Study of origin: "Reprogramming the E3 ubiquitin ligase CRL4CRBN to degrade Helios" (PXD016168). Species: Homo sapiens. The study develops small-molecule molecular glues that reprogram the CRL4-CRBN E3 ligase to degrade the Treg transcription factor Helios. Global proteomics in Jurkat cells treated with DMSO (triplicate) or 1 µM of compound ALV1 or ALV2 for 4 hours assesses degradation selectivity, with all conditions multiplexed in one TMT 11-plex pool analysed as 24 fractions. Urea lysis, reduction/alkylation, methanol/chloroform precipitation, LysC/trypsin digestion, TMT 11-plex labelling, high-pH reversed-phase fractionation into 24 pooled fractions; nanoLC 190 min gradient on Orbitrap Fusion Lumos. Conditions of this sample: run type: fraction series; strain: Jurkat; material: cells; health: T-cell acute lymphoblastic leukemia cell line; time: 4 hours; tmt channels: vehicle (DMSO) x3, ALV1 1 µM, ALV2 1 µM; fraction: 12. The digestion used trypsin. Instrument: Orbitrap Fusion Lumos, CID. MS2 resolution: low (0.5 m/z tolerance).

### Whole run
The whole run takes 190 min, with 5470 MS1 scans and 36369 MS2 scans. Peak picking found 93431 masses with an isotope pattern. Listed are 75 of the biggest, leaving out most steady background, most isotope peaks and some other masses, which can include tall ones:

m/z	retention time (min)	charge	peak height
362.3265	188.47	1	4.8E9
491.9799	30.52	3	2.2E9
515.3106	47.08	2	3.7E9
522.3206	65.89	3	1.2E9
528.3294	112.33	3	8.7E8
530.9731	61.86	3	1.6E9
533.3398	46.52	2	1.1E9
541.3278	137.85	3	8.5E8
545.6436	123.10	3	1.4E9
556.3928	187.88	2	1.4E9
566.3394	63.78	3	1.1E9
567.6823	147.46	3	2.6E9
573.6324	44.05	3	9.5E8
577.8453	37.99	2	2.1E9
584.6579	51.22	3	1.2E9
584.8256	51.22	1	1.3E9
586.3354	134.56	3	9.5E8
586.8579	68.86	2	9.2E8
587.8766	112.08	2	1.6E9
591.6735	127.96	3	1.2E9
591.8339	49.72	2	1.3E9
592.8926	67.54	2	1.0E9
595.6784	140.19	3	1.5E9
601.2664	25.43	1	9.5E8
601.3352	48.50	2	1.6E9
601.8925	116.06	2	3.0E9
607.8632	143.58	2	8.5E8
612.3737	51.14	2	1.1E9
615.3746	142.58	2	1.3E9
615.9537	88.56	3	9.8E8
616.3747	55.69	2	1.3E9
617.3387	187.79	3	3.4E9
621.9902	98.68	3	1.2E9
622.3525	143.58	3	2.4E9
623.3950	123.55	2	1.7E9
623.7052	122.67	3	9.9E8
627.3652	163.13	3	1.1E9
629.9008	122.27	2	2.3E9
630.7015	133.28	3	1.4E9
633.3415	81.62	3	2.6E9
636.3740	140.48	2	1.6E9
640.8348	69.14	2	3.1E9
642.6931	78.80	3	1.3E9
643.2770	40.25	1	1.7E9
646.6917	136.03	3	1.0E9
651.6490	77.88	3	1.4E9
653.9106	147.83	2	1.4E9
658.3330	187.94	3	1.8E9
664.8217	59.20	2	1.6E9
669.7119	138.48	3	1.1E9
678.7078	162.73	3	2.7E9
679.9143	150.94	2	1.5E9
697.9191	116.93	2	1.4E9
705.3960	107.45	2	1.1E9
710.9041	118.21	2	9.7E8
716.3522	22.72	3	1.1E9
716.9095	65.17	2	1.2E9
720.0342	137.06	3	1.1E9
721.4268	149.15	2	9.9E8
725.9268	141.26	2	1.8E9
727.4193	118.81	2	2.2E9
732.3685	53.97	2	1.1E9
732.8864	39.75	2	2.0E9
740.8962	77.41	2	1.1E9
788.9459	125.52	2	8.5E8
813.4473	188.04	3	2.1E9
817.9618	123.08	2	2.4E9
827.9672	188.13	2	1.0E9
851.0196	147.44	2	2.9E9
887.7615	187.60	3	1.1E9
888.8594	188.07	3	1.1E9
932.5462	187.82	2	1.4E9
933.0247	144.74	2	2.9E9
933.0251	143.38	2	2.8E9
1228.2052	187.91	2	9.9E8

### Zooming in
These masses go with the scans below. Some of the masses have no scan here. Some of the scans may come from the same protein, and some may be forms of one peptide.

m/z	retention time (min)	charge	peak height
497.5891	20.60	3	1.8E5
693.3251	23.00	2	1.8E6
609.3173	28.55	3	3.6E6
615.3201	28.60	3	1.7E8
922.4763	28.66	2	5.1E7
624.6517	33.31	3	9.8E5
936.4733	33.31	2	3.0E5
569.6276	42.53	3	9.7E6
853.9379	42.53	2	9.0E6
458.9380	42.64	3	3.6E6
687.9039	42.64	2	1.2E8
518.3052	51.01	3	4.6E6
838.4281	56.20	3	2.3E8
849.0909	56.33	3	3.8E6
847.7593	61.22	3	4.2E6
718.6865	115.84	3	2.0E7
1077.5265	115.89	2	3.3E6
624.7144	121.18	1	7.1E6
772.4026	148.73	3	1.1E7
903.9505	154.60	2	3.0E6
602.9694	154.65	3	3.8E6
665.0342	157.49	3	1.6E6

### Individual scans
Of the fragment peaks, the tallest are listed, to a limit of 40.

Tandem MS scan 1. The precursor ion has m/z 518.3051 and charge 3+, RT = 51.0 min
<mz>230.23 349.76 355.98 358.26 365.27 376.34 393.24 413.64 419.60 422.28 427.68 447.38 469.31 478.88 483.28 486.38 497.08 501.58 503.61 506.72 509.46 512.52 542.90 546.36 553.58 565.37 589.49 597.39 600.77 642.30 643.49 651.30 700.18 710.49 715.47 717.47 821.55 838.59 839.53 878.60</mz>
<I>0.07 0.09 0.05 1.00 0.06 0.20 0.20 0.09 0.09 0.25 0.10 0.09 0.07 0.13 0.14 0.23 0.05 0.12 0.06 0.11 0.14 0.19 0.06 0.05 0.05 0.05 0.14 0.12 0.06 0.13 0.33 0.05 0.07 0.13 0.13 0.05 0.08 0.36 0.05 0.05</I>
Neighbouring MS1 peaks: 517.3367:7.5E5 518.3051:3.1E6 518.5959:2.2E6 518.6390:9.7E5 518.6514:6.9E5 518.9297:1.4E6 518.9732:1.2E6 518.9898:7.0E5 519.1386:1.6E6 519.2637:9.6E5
Peaks accounted for:
m/z 355.98: b6(2+)
m/z 358.26: y5(2+) or y1-H2O
m/z 376.34: y1
m/z 422.28: y6(2+)
m/z 447.38: y2
m/z 469.31: b4
m/z 478.88: y7(2+)
m/z 497.08: b9(2+)
m/z 512.52: precursor-H2O(3+)
m/z 542.90: y8(2+)
m/z 589.49: b11(2+)
m/z 597.39: b5
m/z 710.49: b6
m/z 715.47: y5
m/z 821.55: b7-NH3
m/z 838.59: b7
m/z 839.53: b7 iso1
Best hit: LQNLQLQPGNAK(tmt)
Certainty: 0.99
Protein: Sterol carrier protein 2 (SCP2, P22307)

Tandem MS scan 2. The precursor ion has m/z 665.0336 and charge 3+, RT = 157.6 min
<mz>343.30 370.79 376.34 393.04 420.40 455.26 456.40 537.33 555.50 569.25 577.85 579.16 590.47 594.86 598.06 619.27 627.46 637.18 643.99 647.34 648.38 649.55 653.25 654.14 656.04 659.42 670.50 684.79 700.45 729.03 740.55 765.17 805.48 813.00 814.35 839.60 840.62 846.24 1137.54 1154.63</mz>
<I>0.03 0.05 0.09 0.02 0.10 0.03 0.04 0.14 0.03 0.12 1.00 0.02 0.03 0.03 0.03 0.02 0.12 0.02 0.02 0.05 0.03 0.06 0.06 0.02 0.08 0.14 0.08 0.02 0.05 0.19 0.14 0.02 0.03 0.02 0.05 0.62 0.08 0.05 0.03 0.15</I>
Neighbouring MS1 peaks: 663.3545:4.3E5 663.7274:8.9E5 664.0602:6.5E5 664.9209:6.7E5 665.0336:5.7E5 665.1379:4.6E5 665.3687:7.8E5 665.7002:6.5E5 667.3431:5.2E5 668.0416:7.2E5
Peaks accounted for:
m/z 343.30: b1
m/z 376.34: y1
m/z 420.40: b6(2+)
m/z 569.25: y7-NH3(2+) or y7-H2O(2+)
m/z 577.85: y7(2+)
m/z 590.47: b9(2+)
m/z 627.46: b4 or y8(2+)
m/z 659.42: precursor-H2O(3+)
m/z 740.55: b5 or y10(2+)
m/z 814.35: y4
m/z 839.60: b6
m/z 840.62: b6 iso1
m/z 1137.54: y7-NH3
m/z 1154.63: y7
Best hit: (tmt)-IGNLLVPNEN(deam)YC(cam)K(tmt)
Certainty: 0.25
Protein: Deoxyhypusine synthase (DHPS, P49366), if the peptide is right

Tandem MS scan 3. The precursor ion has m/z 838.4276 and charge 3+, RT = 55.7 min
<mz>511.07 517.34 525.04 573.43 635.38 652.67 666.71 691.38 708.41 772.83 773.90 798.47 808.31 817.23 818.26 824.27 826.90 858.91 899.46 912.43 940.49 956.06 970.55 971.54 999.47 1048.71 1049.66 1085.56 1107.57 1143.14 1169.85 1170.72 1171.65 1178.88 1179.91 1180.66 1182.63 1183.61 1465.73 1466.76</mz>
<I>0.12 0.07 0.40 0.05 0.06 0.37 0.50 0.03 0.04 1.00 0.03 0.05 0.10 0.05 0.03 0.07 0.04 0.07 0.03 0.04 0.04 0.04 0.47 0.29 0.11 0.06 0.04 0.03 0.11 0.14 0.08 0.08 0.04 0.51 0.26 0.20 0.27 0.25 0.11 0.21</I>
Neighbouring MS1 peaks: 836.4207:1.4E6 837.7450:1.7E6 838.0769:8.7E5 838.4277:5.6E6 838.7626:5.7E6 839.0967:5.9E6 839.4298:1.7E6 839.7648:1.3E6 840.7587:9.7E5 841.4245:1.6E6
Peaks accounted for:
m/z 517.34: b3
m/z 525.04: b6(2+)
m/z 573.43: b7(2+)
m/z 635.38: y7
m/z 666.71: y17(3+) or b8(2+)
m/z 691.38: b5
m/z 772.83: b10(2+)
m/z 798.47: y8
m/z 808.31: b11(2+)
m/z 899.46: y9
m/z 970.55: y10
m/z 971.54: y10 iso1
m/z 999.47: y17(2+)
m/z 1048.71: b6
m/z 1049.66: b6 iso1
m/z 1085.56: y11
m/z 1182.63: y12
m/z 1183.61: y12 iso1
m/z 1465.73: y14
Best hit: (tmt)-ASESSK(tmt)PWPDATYGTGSASR
Certainty: 0.99
Protein: Thyroid hormone receptor-associated protein 3 (THRAP3, Q9Y2W1)

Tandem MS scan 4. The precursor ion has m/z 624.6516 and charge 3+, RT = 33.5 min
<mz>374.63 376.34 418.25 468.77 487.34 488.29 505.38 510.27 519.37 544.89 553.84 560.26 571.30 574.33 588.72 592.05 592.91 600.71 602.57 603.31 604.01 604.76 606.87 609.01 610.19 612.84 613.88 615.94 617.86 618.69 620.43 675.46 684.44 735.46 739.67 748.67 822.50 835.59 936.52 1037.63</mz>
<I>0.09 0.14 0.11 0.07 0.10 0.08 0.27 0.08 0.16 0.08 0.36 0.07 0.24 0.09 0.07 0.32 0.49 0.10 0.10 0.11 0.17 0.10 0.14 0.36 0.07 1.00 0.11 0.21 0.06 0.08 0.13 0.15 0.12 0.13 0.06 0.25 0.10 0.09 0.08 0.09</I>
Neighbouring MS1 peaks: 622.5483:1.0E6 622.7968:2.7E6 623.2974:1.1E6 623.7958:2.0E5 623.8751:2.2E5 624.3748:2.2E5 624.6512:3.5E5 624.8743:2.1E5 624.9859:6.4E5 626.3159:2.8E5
Peaks accounted for:
m/z 376.34: y1
m/z 418.25: y5(2+)
m/z 487.34: b2
m/z 505.38: y2
m/z 510.27: b8-H2O(2+)
m/z 519.37: b8(2+)
m/z 553.84: b9-H2O(2+)
m/z 571.30: b3-NH3
m/z 617.86: b10-H2O(2+)
m/z 618.69: precursor-H2O(3+)
m/z 620.43: y3
m/z 675.46: b11-H2O(2+)
m/z 684.44: b11(2+) or y11-H2O(2+)
m/z 735.46: b4
m/z 822.50: b5
m/z 835.59: y5
m/z 936.52: y6 or b7
m/z 1037.63: b8
Best hit: (tmt)-EQTFSGGTSQDT(fo)K(tmt)
Certainty: 0.90
Protein: Thyroid hormone receptor-associated protein 3 (THRAP3, Q9Y2W1)

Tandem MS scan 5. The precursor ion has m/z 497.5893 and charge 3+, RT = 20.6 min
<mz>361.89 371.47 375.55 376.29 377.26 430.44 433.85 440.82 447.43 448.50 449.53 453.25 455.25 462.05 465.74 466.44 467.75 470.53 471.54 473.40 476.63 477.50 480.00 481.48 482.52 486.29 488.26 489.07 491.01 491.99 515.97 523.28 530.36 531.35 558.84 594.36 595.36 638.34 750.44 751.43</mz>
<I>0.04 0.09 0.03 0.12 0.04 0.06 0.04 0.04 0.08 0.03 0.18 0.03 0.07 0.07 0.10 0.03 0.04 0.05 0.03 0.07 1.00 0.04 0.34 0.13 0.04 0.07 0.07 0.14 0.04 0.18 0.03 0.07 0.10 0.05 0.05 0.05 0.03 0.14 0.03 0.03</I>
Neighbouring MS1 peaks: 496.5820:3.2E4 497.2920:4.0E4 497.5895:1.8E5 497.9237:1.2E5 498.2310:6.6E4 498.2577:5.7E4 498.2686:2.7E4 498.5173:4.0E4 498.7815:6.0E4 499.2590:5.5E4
Peaks accounted for:
m/z 371.47: y4(2+)
m/z 376.29: y1
m/z 377.26: y1 iso1
m/z 447.43: y2
m/z 448.50: y2 iso1
m/z 449.53: b5(2+)
m/z 481.48: y6(2+)
m/z 491.99: precursor-H2O(3+)
m/z 530.36: b2
m/z 594.36: y3
m/z 750.44: b4
Best hit: (tmt)-YHGYM(ox)M(ox)AK(tmt)
Certainty: 0.99
Protein: Dipeptidyl peptidase 8 (DPP8, Q6V1X1)

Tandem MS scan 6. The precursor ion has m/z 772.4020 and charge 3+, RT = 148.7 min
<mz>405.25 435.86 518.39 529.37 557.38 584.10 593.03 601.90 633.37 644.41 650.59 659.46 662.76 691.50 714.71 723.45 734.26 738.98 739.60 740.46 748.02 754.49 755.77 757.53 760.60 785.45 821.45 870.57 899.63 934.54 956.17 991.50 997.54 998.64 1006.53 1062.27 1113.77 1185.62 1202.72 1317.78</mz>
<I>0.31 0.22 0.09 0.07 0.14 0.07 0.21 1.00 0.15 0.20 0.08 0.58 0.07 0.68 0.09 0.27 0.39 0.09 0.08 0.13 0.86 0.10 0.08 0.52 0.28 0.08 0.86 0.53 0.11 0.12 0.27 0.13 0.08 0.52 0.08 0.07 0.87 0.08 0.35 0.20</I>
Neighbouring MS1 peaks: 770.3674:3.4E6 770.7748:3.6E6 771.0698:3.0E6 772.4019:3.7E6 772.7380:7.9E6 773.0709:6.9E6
Peaks accounted for:
m/z 405.25: y3
m/z 435.86: b6(2+)
m/z 518.39: y4
m/z 529.37: b3
m/z 557.38: b8(2+)
m/z 593.03: y11-H2O(2+)
m/z 601.90: y11(2+)
m/z 633.37: y5
m/z 644.41: b4
m/z 650.59: y12-H2O(2+)
m/z 659.46: y12(2+)
m/z 662.76: b10(2+)
m/z 691.50: b11(2+)
m/z 723.45: y13(2+)
m/z 734.26: y6
m/z 738.98: b12-H2O(2+)
m/z 740.46: b5-NH3
m/z 748.02: b12(2+)
m/z 757.53: b5
m/z 821.45: y7
m/z 870.57: b6
m/z 899.63: b15(2+)
m/z 934.54: y8
m/z 956.17: b16(2+)
m/z 991.50: y9
m/z 997.54: b17-H2O(2+)
m/z 998.64: b7
m/z 1006.53: b17(2+)
m/z 1062.27: b18-H2O(2+)
m/z 1113.77: b8
m/z 1185.62: y11-NH3
m/z 1202.72: y11
m/z 1317.78: y12
Best hit: (tmt)-EAVDLLQDPNGLSTDITER
Certainty: 0.99
Protein: Leucine-rich repeat and calponin homology domain-containing protein 1 (LRCH1, Q9Y2L9)

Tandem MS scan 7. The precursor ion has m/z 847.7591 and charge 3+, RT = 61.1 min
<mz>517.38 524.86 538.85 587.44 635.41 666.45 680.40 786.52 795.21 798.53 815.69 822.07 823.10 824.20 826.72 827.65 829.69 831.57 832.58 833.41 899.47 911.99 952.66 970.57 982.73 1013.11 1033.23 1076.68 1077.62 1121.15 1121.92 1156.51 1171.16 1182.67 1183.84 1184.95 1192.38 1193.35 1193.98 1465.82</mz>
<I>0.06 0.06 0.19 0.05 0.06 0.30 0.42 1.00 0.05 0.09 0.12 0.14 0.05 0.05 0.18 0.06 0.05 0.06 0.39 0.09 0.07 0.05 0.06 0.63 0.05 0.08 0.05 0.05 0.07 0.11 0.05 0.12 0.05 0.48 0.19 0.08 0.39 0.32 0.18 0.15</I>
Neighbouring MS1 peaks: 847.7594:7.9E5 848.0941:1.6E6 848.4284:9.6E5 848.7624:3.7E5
Peaks accounted for:
m/z 517.38: b3
m/z 538.85: b6(2+)
m/z 635.41: y7
m/z 680.40: b8(2+)
m/z 786.52: b10(2+)
m/z 798.53: y8
m/z 822.07: b11(2+)
m/z 899.47: y9
m/z 911.99: y15(2+)
m/z 952.66: y10-H2O
m/z 970.57: y10
m/z 982.73: b14(2+)
m/z 1013.11: y17(2+)
m/z 1033.23: b15(2+)
m/z 1076.68: b6
m/z 1077.62: y18(2+)
m/z 1121.15: y19(2+)
m/z 1182.67: y12
m/z 1183.84: y12 iso1
m/z 1465.82: y14
Best hit: (tmt)-ASESS(fo)K(tmt)PWPDATYGTGSASR
Certainty: 0.45
Other contenders: (tmt)-ASES(fo)SK(tmt)PWPDATYGTGSASR [0.45]
The site of the modification is ambiguous.
Protein: Thyroid hormone receptor-associated protein 3 (THRAP3, Q9Y2W1)

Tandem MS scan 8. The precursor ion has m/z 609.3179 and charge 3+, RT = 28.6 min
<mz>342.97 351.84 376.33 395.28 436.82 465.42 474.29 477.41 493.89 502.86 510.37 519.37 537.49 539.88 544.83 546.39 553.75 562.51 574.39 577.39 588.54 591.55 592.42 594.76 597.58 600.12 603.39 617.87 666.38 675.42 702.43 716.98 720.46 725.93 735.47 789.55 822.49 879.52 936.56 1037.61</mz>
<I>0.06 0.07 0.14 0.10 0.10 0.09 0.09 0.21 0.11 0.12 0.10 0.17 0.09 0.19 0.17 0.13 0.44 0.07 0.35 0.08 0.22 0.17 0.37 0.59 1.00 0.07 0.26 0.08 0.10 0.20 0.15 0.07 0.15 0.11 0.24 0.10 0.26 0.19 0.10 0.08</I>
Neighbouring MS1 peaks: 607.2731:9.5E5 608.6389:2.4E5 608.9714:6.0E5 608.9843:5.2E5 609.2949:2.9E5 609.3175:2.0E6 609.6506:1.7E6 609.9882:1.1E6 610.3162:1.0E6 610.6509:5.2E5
Relative to scan 4, the neutral mass is about 46.00 Da lighter. Shared peaks include scan 4's b4, b5, b8, b8(2+) and y1. Moved by the same mass, divided by the ion's charge: scan 4's y5 to 789.55, y5(2+) to 395.28.
Peaks accounted for:
m/z 351.84: y4-H2O(2+)
m/z 376.33: y1
m/z 395.28: y5(2+)
m/z 436.82: y6-H2O(2+)
m/z 465.42: y7-H2O(2+)
m/z 474.29: y7(2+)
m/z 477.41: y2
m/z 493.89: y8-H2O(2+)
m/z 502.86: y8(2+)
m/z 510.37: b8-H2O(2+)
m/z 519.37: b8(2+)
m/z 537.49: y9-H2O(2+)
m/z 544.83: b9-H2O(2+)
m/z 546.39: y9(2+)
m/z 553.75: b9(2+)
m/z 574.39: y3-H2O
m/z 588.54: b3
m/z 592.42: y3
m/z 603.39: precursor-H2O(3+)
m/z 617.87: b10(2+)
m/z 666.38: b11-H2O(2+)
m/z 675.42: b11(2+)
m/z 702.43: y4-H2O
m/z 716.98: b12-H2O(2+)
m/z 720.46: y4
m/z 735.47: b4
m/z 789.55: y5
m/z 822.49: b5
m/z 879.52: b6
m/z 936.56: b7
m/z 1037.61: b8
Best hit: (tmt)-EQTFSGGTS(-h2o)QDTK(tmt)
Certainty: 0.80
Protein: Thyroid hormone receptor-associated protein 3 (THRAP3, Q9Y2W1), if the peptide is right

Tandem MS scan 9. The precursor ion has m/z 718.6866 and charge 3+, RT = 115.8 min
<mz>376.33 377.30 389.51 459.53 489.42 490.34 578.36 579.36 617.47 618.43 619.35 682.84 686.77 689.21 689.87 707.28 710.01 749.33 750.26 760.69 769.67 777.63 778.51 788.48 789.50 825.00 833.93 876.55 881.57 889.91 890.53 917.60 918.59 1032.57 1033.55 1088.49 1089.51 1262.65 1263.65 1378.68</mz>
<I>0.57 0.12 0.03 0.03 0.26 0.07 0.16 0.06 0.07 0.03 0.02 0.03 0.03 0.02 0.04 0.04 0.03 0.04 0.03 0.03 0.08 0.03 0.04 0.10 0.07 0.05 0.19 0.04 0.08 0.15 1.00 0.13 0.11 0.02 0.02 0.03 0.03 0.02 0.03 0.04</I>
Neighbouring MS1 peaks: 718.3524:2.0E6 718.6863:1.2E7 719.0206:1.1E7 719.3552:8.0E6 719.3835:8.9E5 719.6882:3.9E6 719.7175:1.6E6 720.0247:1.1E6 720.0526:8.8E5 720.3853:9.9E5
Peaks accounted for:
m/z 376.33: y1
m/z 377.30: y1 iso1
m/z 389.51: y4(2+)
m/z 489.42: y2
m/z 490.34: y2 iso1
m/z 578.36: b3
m/z 579.36: b3 iso1
m/z 617.47: y3
m/z 618.43: y3 iso1
m/z 777.63: y4
m/z 788.48: b5
m/z 889.91: b13(2+)
m/z 917.60: b6
m/z 1032.57: b7
m/z 1262.65: b9
Best hit: (tmt)-SFNPLEDDDDC(cam)QIK(tmt)
Certainty: 0.99
Protein: Inositol 1,4,5-triphosphate receptor associated 2 (IRAG2, Q12912)

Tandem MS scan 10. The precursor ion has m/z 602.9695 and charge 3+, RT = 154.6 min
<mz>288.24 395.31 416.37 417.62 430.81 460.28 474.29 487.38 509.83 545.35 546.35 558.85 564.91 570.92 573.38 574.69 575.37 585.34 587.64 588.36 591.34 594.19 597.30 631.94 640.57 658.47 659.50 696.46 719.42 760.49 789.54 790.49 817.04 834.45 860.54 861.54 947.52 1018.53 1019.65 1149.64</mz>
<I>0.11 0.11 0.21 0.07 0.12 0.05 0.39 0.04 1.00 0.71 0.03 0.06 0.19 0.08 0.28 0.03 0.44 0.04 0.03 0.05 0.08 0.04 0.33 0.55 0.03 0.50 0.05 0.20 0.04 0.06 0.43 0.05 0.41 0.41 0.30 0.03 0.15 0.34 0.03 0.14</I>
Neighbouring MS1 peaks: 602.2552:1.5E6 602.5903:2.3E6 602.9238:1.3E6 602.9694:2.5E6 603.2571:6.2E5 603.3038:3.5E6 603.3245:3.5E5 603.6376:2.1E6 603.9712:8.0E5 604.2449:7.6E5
Peaks accounted for:
m/z 288.24: y2
m/z 395.31: y6(2+)
m/z 416.37: y3
m/z 430.81: y7(2+)
m/z 474.29: b6(2+)
m/z 487.38: y8(2+)
m/z 509.83: b7(2+)
m/z 545.35: y4
m/z 546.35: y4 iso1
m/z 575.37: b8(2+)
m/z 588.36: b3
m/z 597.30: precursor-H2O(3+)
m/z 631.94: b9(2+)
m/z 640.57: y5-H2O
m/z 658.47: y5
m/z 659.50: y5 iso1
m/z 696.46: b10(2+)
m/z 719.42: b4
m/z 760.49: b11(2+)
m/z 789.54: y6
m/z 790.49: y6 iso1
m/z 817.04: b12(2+)
m/z 834.45: b5
m/z 860.54: y7
m/z 861.54: y7 iso1
m/z 947.52: b6
m/z 1018.53: b7
m/z 1019.65: b7 iso1
m/z 1149.64: b8
Best hit: (tmt)-DQDMDIAMIEQLR
Certainty: 0.99
Protein: Leucine-rich repeat and calponin homology domain-containing protein 1 (LRCH1, Q9Y2L9)

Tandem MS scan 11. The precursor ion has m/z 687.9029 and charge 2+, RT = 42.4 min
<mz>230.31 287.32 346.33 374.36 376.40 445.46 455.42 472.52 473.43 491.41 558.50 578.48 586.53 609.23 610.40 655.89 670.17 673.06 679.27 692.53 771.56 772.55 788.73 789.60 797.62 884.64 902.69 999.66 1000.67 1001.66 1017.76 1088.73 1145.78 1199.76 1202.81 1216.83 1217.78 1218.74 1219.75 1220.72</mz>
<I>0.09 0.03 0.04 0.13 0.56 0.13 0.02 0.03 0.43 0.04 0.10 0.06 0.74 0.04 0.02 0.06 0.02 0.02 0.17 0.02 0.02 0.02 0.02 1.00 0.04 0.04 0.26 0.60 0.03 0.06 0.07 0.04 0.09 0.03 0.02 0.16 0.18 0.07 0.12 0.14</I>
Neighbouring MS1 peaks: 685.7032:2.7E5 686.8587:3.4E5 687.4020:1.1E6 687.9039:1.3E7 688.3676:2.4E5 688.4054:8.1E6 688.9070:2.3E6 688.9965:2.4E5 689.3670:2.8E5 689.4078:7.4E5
Peaks accounted for:
m/z 287.32: b1
m/z 346.33: a2
m/z 374.36: b2
m/z 376.40: y1
m/z 445.46: a3
m/z 455.42: b3-H2O
m/z 473.43: b3
m/z 491.41: y2
m/z 558.50: a4
m/z 578.48: y3
m/z 586.53: b4
m/z 679.27: precursor-H2O(2+)
m/z 692.53: y4
m/z 771.56: y5-H2O
m/z 772.55: y5-NH3
m/z 789.60: y5
m/z 797.62: b6
m/z 902.69: y6
m/z 999.66: b8
m/z 1000.67: b8 iso1
m/z 1001.66: y7
m/z 1088.73: y8
Best hit: (tmt)-GSVLPNSDK(tmt)
Certainty: 0.99
Protein: Sterol carrier protein 2 (SCP2, P22307)

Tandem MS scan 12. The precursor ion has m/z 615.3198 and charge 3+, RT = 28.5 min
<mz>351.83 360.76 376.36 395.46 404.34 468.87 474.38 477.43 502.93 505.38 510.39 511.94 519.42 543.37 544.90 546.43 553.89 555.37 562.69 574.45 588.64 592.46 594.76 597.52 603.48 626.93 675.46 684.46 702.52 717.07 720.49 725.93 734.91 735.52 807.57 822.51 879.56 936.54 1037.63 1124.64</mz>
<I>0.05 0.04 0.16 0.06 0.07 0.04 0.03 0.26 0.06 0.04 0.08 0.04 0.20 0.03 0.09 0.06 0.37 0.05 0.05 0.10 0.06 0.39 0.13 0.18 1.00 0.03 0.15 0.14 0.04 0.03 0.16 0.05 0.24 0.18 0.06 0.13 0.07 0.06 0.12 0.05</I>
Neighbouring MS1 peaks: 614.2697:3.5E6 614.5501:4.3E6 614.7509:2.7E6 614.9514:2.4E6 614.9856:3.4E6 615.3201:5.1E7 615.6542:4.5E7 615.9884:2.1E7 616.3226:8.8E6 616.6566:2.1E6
Relative to scan 4, the neutral mass is about 28.00 Da lighter. Shared peaks include scan 4's b4, b5, b8, b8(2+) and y1. Moved by the same mass, divided by the ion's charge: scan 4's y2 to 477.43, y3 to 592.46, y5 to 807.57, y5(2+) to 404.34.
Peaks accounted for:
m/z 360.76: y4(2+)
m/z 376.36: y1
m/z 404.34: y5(2+)
m/z 468.87: b7(2+)
m/z 474.38: y7-H2O(2+)
m/z 477.43: y2
m/z 502.93: y8-H2O(2+)
m/z 510.39: b8-H2O(2+)
m/z 511.94: y8(2+)
m/z 519.42: b8(2+)
m/z 546.43: y9-H2O(2+)
m/z 553.89: b9-H2O(2+)
m/z 555.37: y9(2+)
m/z 574.45: y3-H2O
m/z 592.46: y3
m/z 626.93: b10(2+)
m/z 675.46: b11-H2O(2+)
m/z 684.46: b11(2+)
m/z 702.52: y4-H2O
m/z 720.49: y4
m/z 725.93: b12-H2O(2+)
m/z 734.91: b12(2+)
m/z 735.52: b4
m/z 807.57: y5
m/z 822.51: b5
m/z 879.56: b6
m/z 936.54: b7
m/z 1037.63: b8
m/z 1124.64: b9
Best hit: (tmt)-EQTFSGGTSQDTK(tmt)
Certainty: 0.99
Protein: Thyroid hormone receptor-associated protein 3 (THRAP3, Q9Y2W1)

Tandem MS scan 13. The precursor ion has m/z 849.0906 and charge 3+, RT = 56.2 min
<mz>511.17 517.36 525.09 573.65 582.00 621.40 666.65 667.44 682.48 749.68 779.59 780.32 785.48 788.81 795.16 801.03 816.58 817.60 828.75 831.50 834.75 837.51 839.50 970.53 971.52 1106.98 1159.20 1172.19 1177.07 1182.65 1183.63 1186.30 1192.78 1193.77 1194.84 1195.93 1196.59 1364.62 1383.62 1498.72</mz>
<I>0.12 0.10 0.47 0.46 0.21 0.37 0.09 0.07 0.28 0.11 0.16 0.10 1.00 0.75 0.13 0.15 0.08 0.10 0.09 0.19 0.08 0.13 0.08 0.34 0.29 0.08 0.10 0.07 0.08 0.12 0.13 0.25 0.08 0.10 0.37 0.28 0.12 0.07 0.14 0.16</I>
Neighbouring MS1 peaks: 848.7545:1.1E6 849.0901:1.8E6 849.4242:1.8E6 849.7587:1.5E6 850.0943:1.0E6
Peaks accounted for:
m/z 517.36: b3
m/z 525.09: b6(2+)
m/z 573.65: b7(2+)
m/z 682.48: b8(2+)
m/z 749.68: y14(2+)
m/z 779.59: b10-H2O(2+)
m/z 780.32: y8-H2O
m/z 788.81: b10(2+)
m/z 970.53: y10
m/z 1106.98: b17(2+)
m/z 1177.07: b19-H2O(2+)
m/z 1182.65: y12
m/z 1186.30: b19(2+)
m/z 1383.62: y13-NH3
Best hit: (tmt)-ASESSK(tmt)PW(diox)PDATYGTGSASR
Certainty: 0.40
Protein: Thyroid hormone receptor-associated protein 3 (THRAP3, Q9Y2W1), if the peptide is right

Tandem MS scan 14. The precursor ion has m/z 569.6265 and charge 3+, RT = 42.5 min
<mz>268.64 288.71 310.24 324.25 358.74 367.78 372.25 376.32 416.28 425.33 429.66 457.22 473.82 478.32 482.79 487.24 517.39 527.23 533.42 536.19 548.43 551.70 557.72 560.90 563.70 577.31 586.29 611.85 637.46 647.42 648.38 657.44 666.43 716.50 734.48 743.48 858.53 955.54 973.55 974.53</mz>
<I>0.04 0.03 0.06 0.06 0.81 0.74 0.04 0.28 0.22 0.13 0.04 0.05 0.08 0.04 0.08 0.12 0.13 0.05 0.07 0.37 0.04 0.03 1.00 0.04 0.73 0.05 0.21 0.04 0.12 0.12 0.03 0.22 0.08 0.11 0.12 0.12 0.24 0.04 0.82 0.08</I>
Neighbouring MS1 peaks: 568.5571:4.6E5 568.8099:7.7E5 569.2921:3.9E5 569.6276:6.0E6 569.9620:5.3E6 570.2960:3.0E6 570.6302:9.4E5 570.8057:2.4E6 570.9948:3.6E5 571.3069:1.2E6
Peaks accounted for:
m/z 268.64: y2(2+)
m/z 367.78: y4(2+)
m/z 372.25: b5(2+)
m/z 376.32: y1
m/z 416.28: y5-H2O(2+)
m/z 425.33: y5(2+)
m/z 473.82: y6-H2O(2+)
m/z 478.32: b7-H2O(2+)
m/z 482.79: y6(2+)
m/z 487.24: b7(2+)
m/z 517.39: b3
m/z 536.19: b8(2+) or y2
m/z 563.70: precursor-H2O(3+)
m/z 577.31: b9-H2O(2+)
m/z 586.29: b9(2+)
m/z 637.46: y3
m/z 657.44: b10-H2O(2+)
m/z 666.43: b10(2+)
m/z 716.50: y4-H2O
m/z 734.48: y4
m/z 743.48: b5
m/z 858.53: b6
m/z 955.54: b7-H2O
m/z 973.55: b7
m/z 974.53: b7 iso1
Best hit: (tmt)-LSSPEDDPTC(cam)K(tmt)
Certainty: 0.99
Protein: Dipeptidyl peptidase 8 (DPP8, Q6V1X1)

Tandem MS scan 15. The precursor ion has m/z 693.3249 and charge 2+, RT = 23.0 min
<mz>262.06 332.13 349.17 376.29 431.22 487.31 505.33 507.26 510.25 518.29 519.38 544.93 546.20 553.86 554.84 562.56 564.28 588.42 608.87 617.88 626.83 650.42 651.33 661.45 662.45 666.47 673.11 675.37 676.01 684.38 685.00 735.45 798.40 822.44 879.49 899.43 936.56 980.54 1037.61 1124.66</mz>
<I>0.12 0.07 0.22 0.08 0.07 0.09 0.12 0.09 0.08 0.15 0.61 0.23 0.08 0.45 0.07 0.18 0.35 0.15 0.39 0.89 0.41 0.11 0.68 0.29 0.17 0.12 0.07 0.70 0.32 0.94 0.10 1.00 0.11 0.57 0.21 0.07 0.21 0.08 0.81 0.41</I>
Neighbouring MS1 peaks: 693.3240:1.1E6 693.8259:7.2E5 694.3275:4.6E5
Against scan 12, this peptide measures about 458.30 Da lighter. Shared peaks include that scan's b4, b5, b6, b7, b8 and b9. Moved by the same mass: that scan's y4 to 262.06 (y2 here), y5 to 349.17 (y3 here).
Peaks accounted for:
m/z 262.06: y2
m/z 332.13: y3-NH3
m/z 349.17: y3
m/z 487.31: b2
m/z 507.26: y5
m/z 546.20: y6-H2O
m/z 564.28: y6
m/z 588.42: b3
m/z 651.33: y7
m/z 684.38: precursor-H2O(2+)
m/z 735.45: b4
m/z 798.40: y8
m/z 822.44: b5
m/z 879.49: b6
m/z 899.43: y9
m/z 936.56: b7
m/z 1037.61: b8
m/z 1124.66: b9
Best hit: (tmt)-EQTFSGGTSQD
Certainty: 0.99
Protein: Thyroid hormone receptor-associated protein 3 (THRAP3, Q9Y2W1)

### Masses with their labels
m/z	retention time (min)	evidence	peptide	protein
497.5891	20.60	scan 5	(tmt)-YHGYM(ox)M(ox)AK(tmt)	DPP8
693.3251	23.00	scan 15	(tmt)-EQTFSGGTSQD	THRAP3
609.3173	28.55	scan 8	(tmt)-EQTFSGGTS(-h2o)QDTK(tmt) (uncertain)	THRAP3, if the peptide is right
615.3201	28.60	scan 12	(tmt)-EQTFSGGTSQDTK(tmt)	THRAP3
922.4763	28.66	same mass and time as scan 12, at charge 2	(tmt)-EQTFSGGTSQDTK(tmt)	THRAP3
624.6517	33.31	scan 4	(tmt)-EQTFSGGTSQDT(fo)K(tmt)	THRAP3
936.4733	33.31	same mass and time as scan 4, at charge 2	(tmt)-EQTFSGGTSQDT(fo)K(tmt)	THRAP3
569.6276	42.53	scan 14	(tmt)-LSSPEDDPTC(cam)K(tmt)	DPP8
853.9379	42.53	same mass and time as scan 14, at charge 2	(tmt)-LSSPEDDPTC(cam)K(tmt)	DPP8
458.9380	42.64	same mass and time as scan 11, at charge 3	(tmt)-GSVLPNSDK(tmt)	SCP2
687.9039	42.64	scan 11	(tmt)-GSVLPNSDK(tmt)	SCP2
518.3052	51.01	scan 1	LQNLQLQPGNAK(tmt)	SCP2
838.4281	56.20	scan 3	(tmt)-ASESSK(tmt)PWPDATYGTGSASR	THRAP3
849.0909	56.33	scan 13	(tmt)-ASESSK(tmt)PW(diox)PDATYGTGSASR (only a guess)	THRAP3, if the peptide is right
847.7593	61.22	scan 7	(tmt)-ASESS(fo)K(tmt)PWPDATYGTGSASR (site uncertain)	THRAP3
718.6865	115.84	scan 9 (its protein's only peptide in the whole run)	(tmt)-SFNPLEDDDDC(cam)QIK(tmt)	IRAG2 (rests on one peptide)
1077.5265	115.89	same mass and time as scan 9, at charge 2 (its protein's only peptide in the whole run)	(tmt)-SFNPLEDDDDC(cam)QIK(tmt)	IRAG2 (rests on one peptide)
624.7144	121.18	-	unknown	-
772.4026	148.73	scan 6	(tmt)-EAVDLLQDPNGLSTDITER	LRCH1
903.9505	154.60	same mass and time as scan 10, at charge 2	(tmt)-DQDMDIAMIEQLR	LRCH1
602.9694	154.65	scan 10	(tmt)-DQDMDIAMIEQLR	LRCH1
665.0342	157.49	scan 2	(tmt)-IGNLLVPNEN(deam)YC(cam)K(tmt) (only a guess)	DHPS, if the peptide is right

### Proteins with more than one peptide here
- Scans 1 and 11: 2 peptides of Sterol carrier protein 2 (SCP2, P22307). These scans cover residues 483-491 and 535-546 of its 547 residues.
- Scans 3, 4, 7, 12 and 15: 3 peptides of Thyroid hormone receptor-associated protein 3 (THRAP3, Q9Y2W1). These scans cover residues 203-235 of its 955 residues. Scans 8 and 13 may belong here too.
- Scans 5 and 14: 2 peptides of Dipeptidyl peptidase 8 (DPP8, Q6V1X1). These scans cover residues 71-78 and 602-612 of its 898 residues.
- Scans 6 and 10: 2 peptides of Leucine-rich repeat and calponin homology domain-containing protein 1 (LRCH1, Q9Y2L9). These scans cover residues 444-475 of its 728 residues.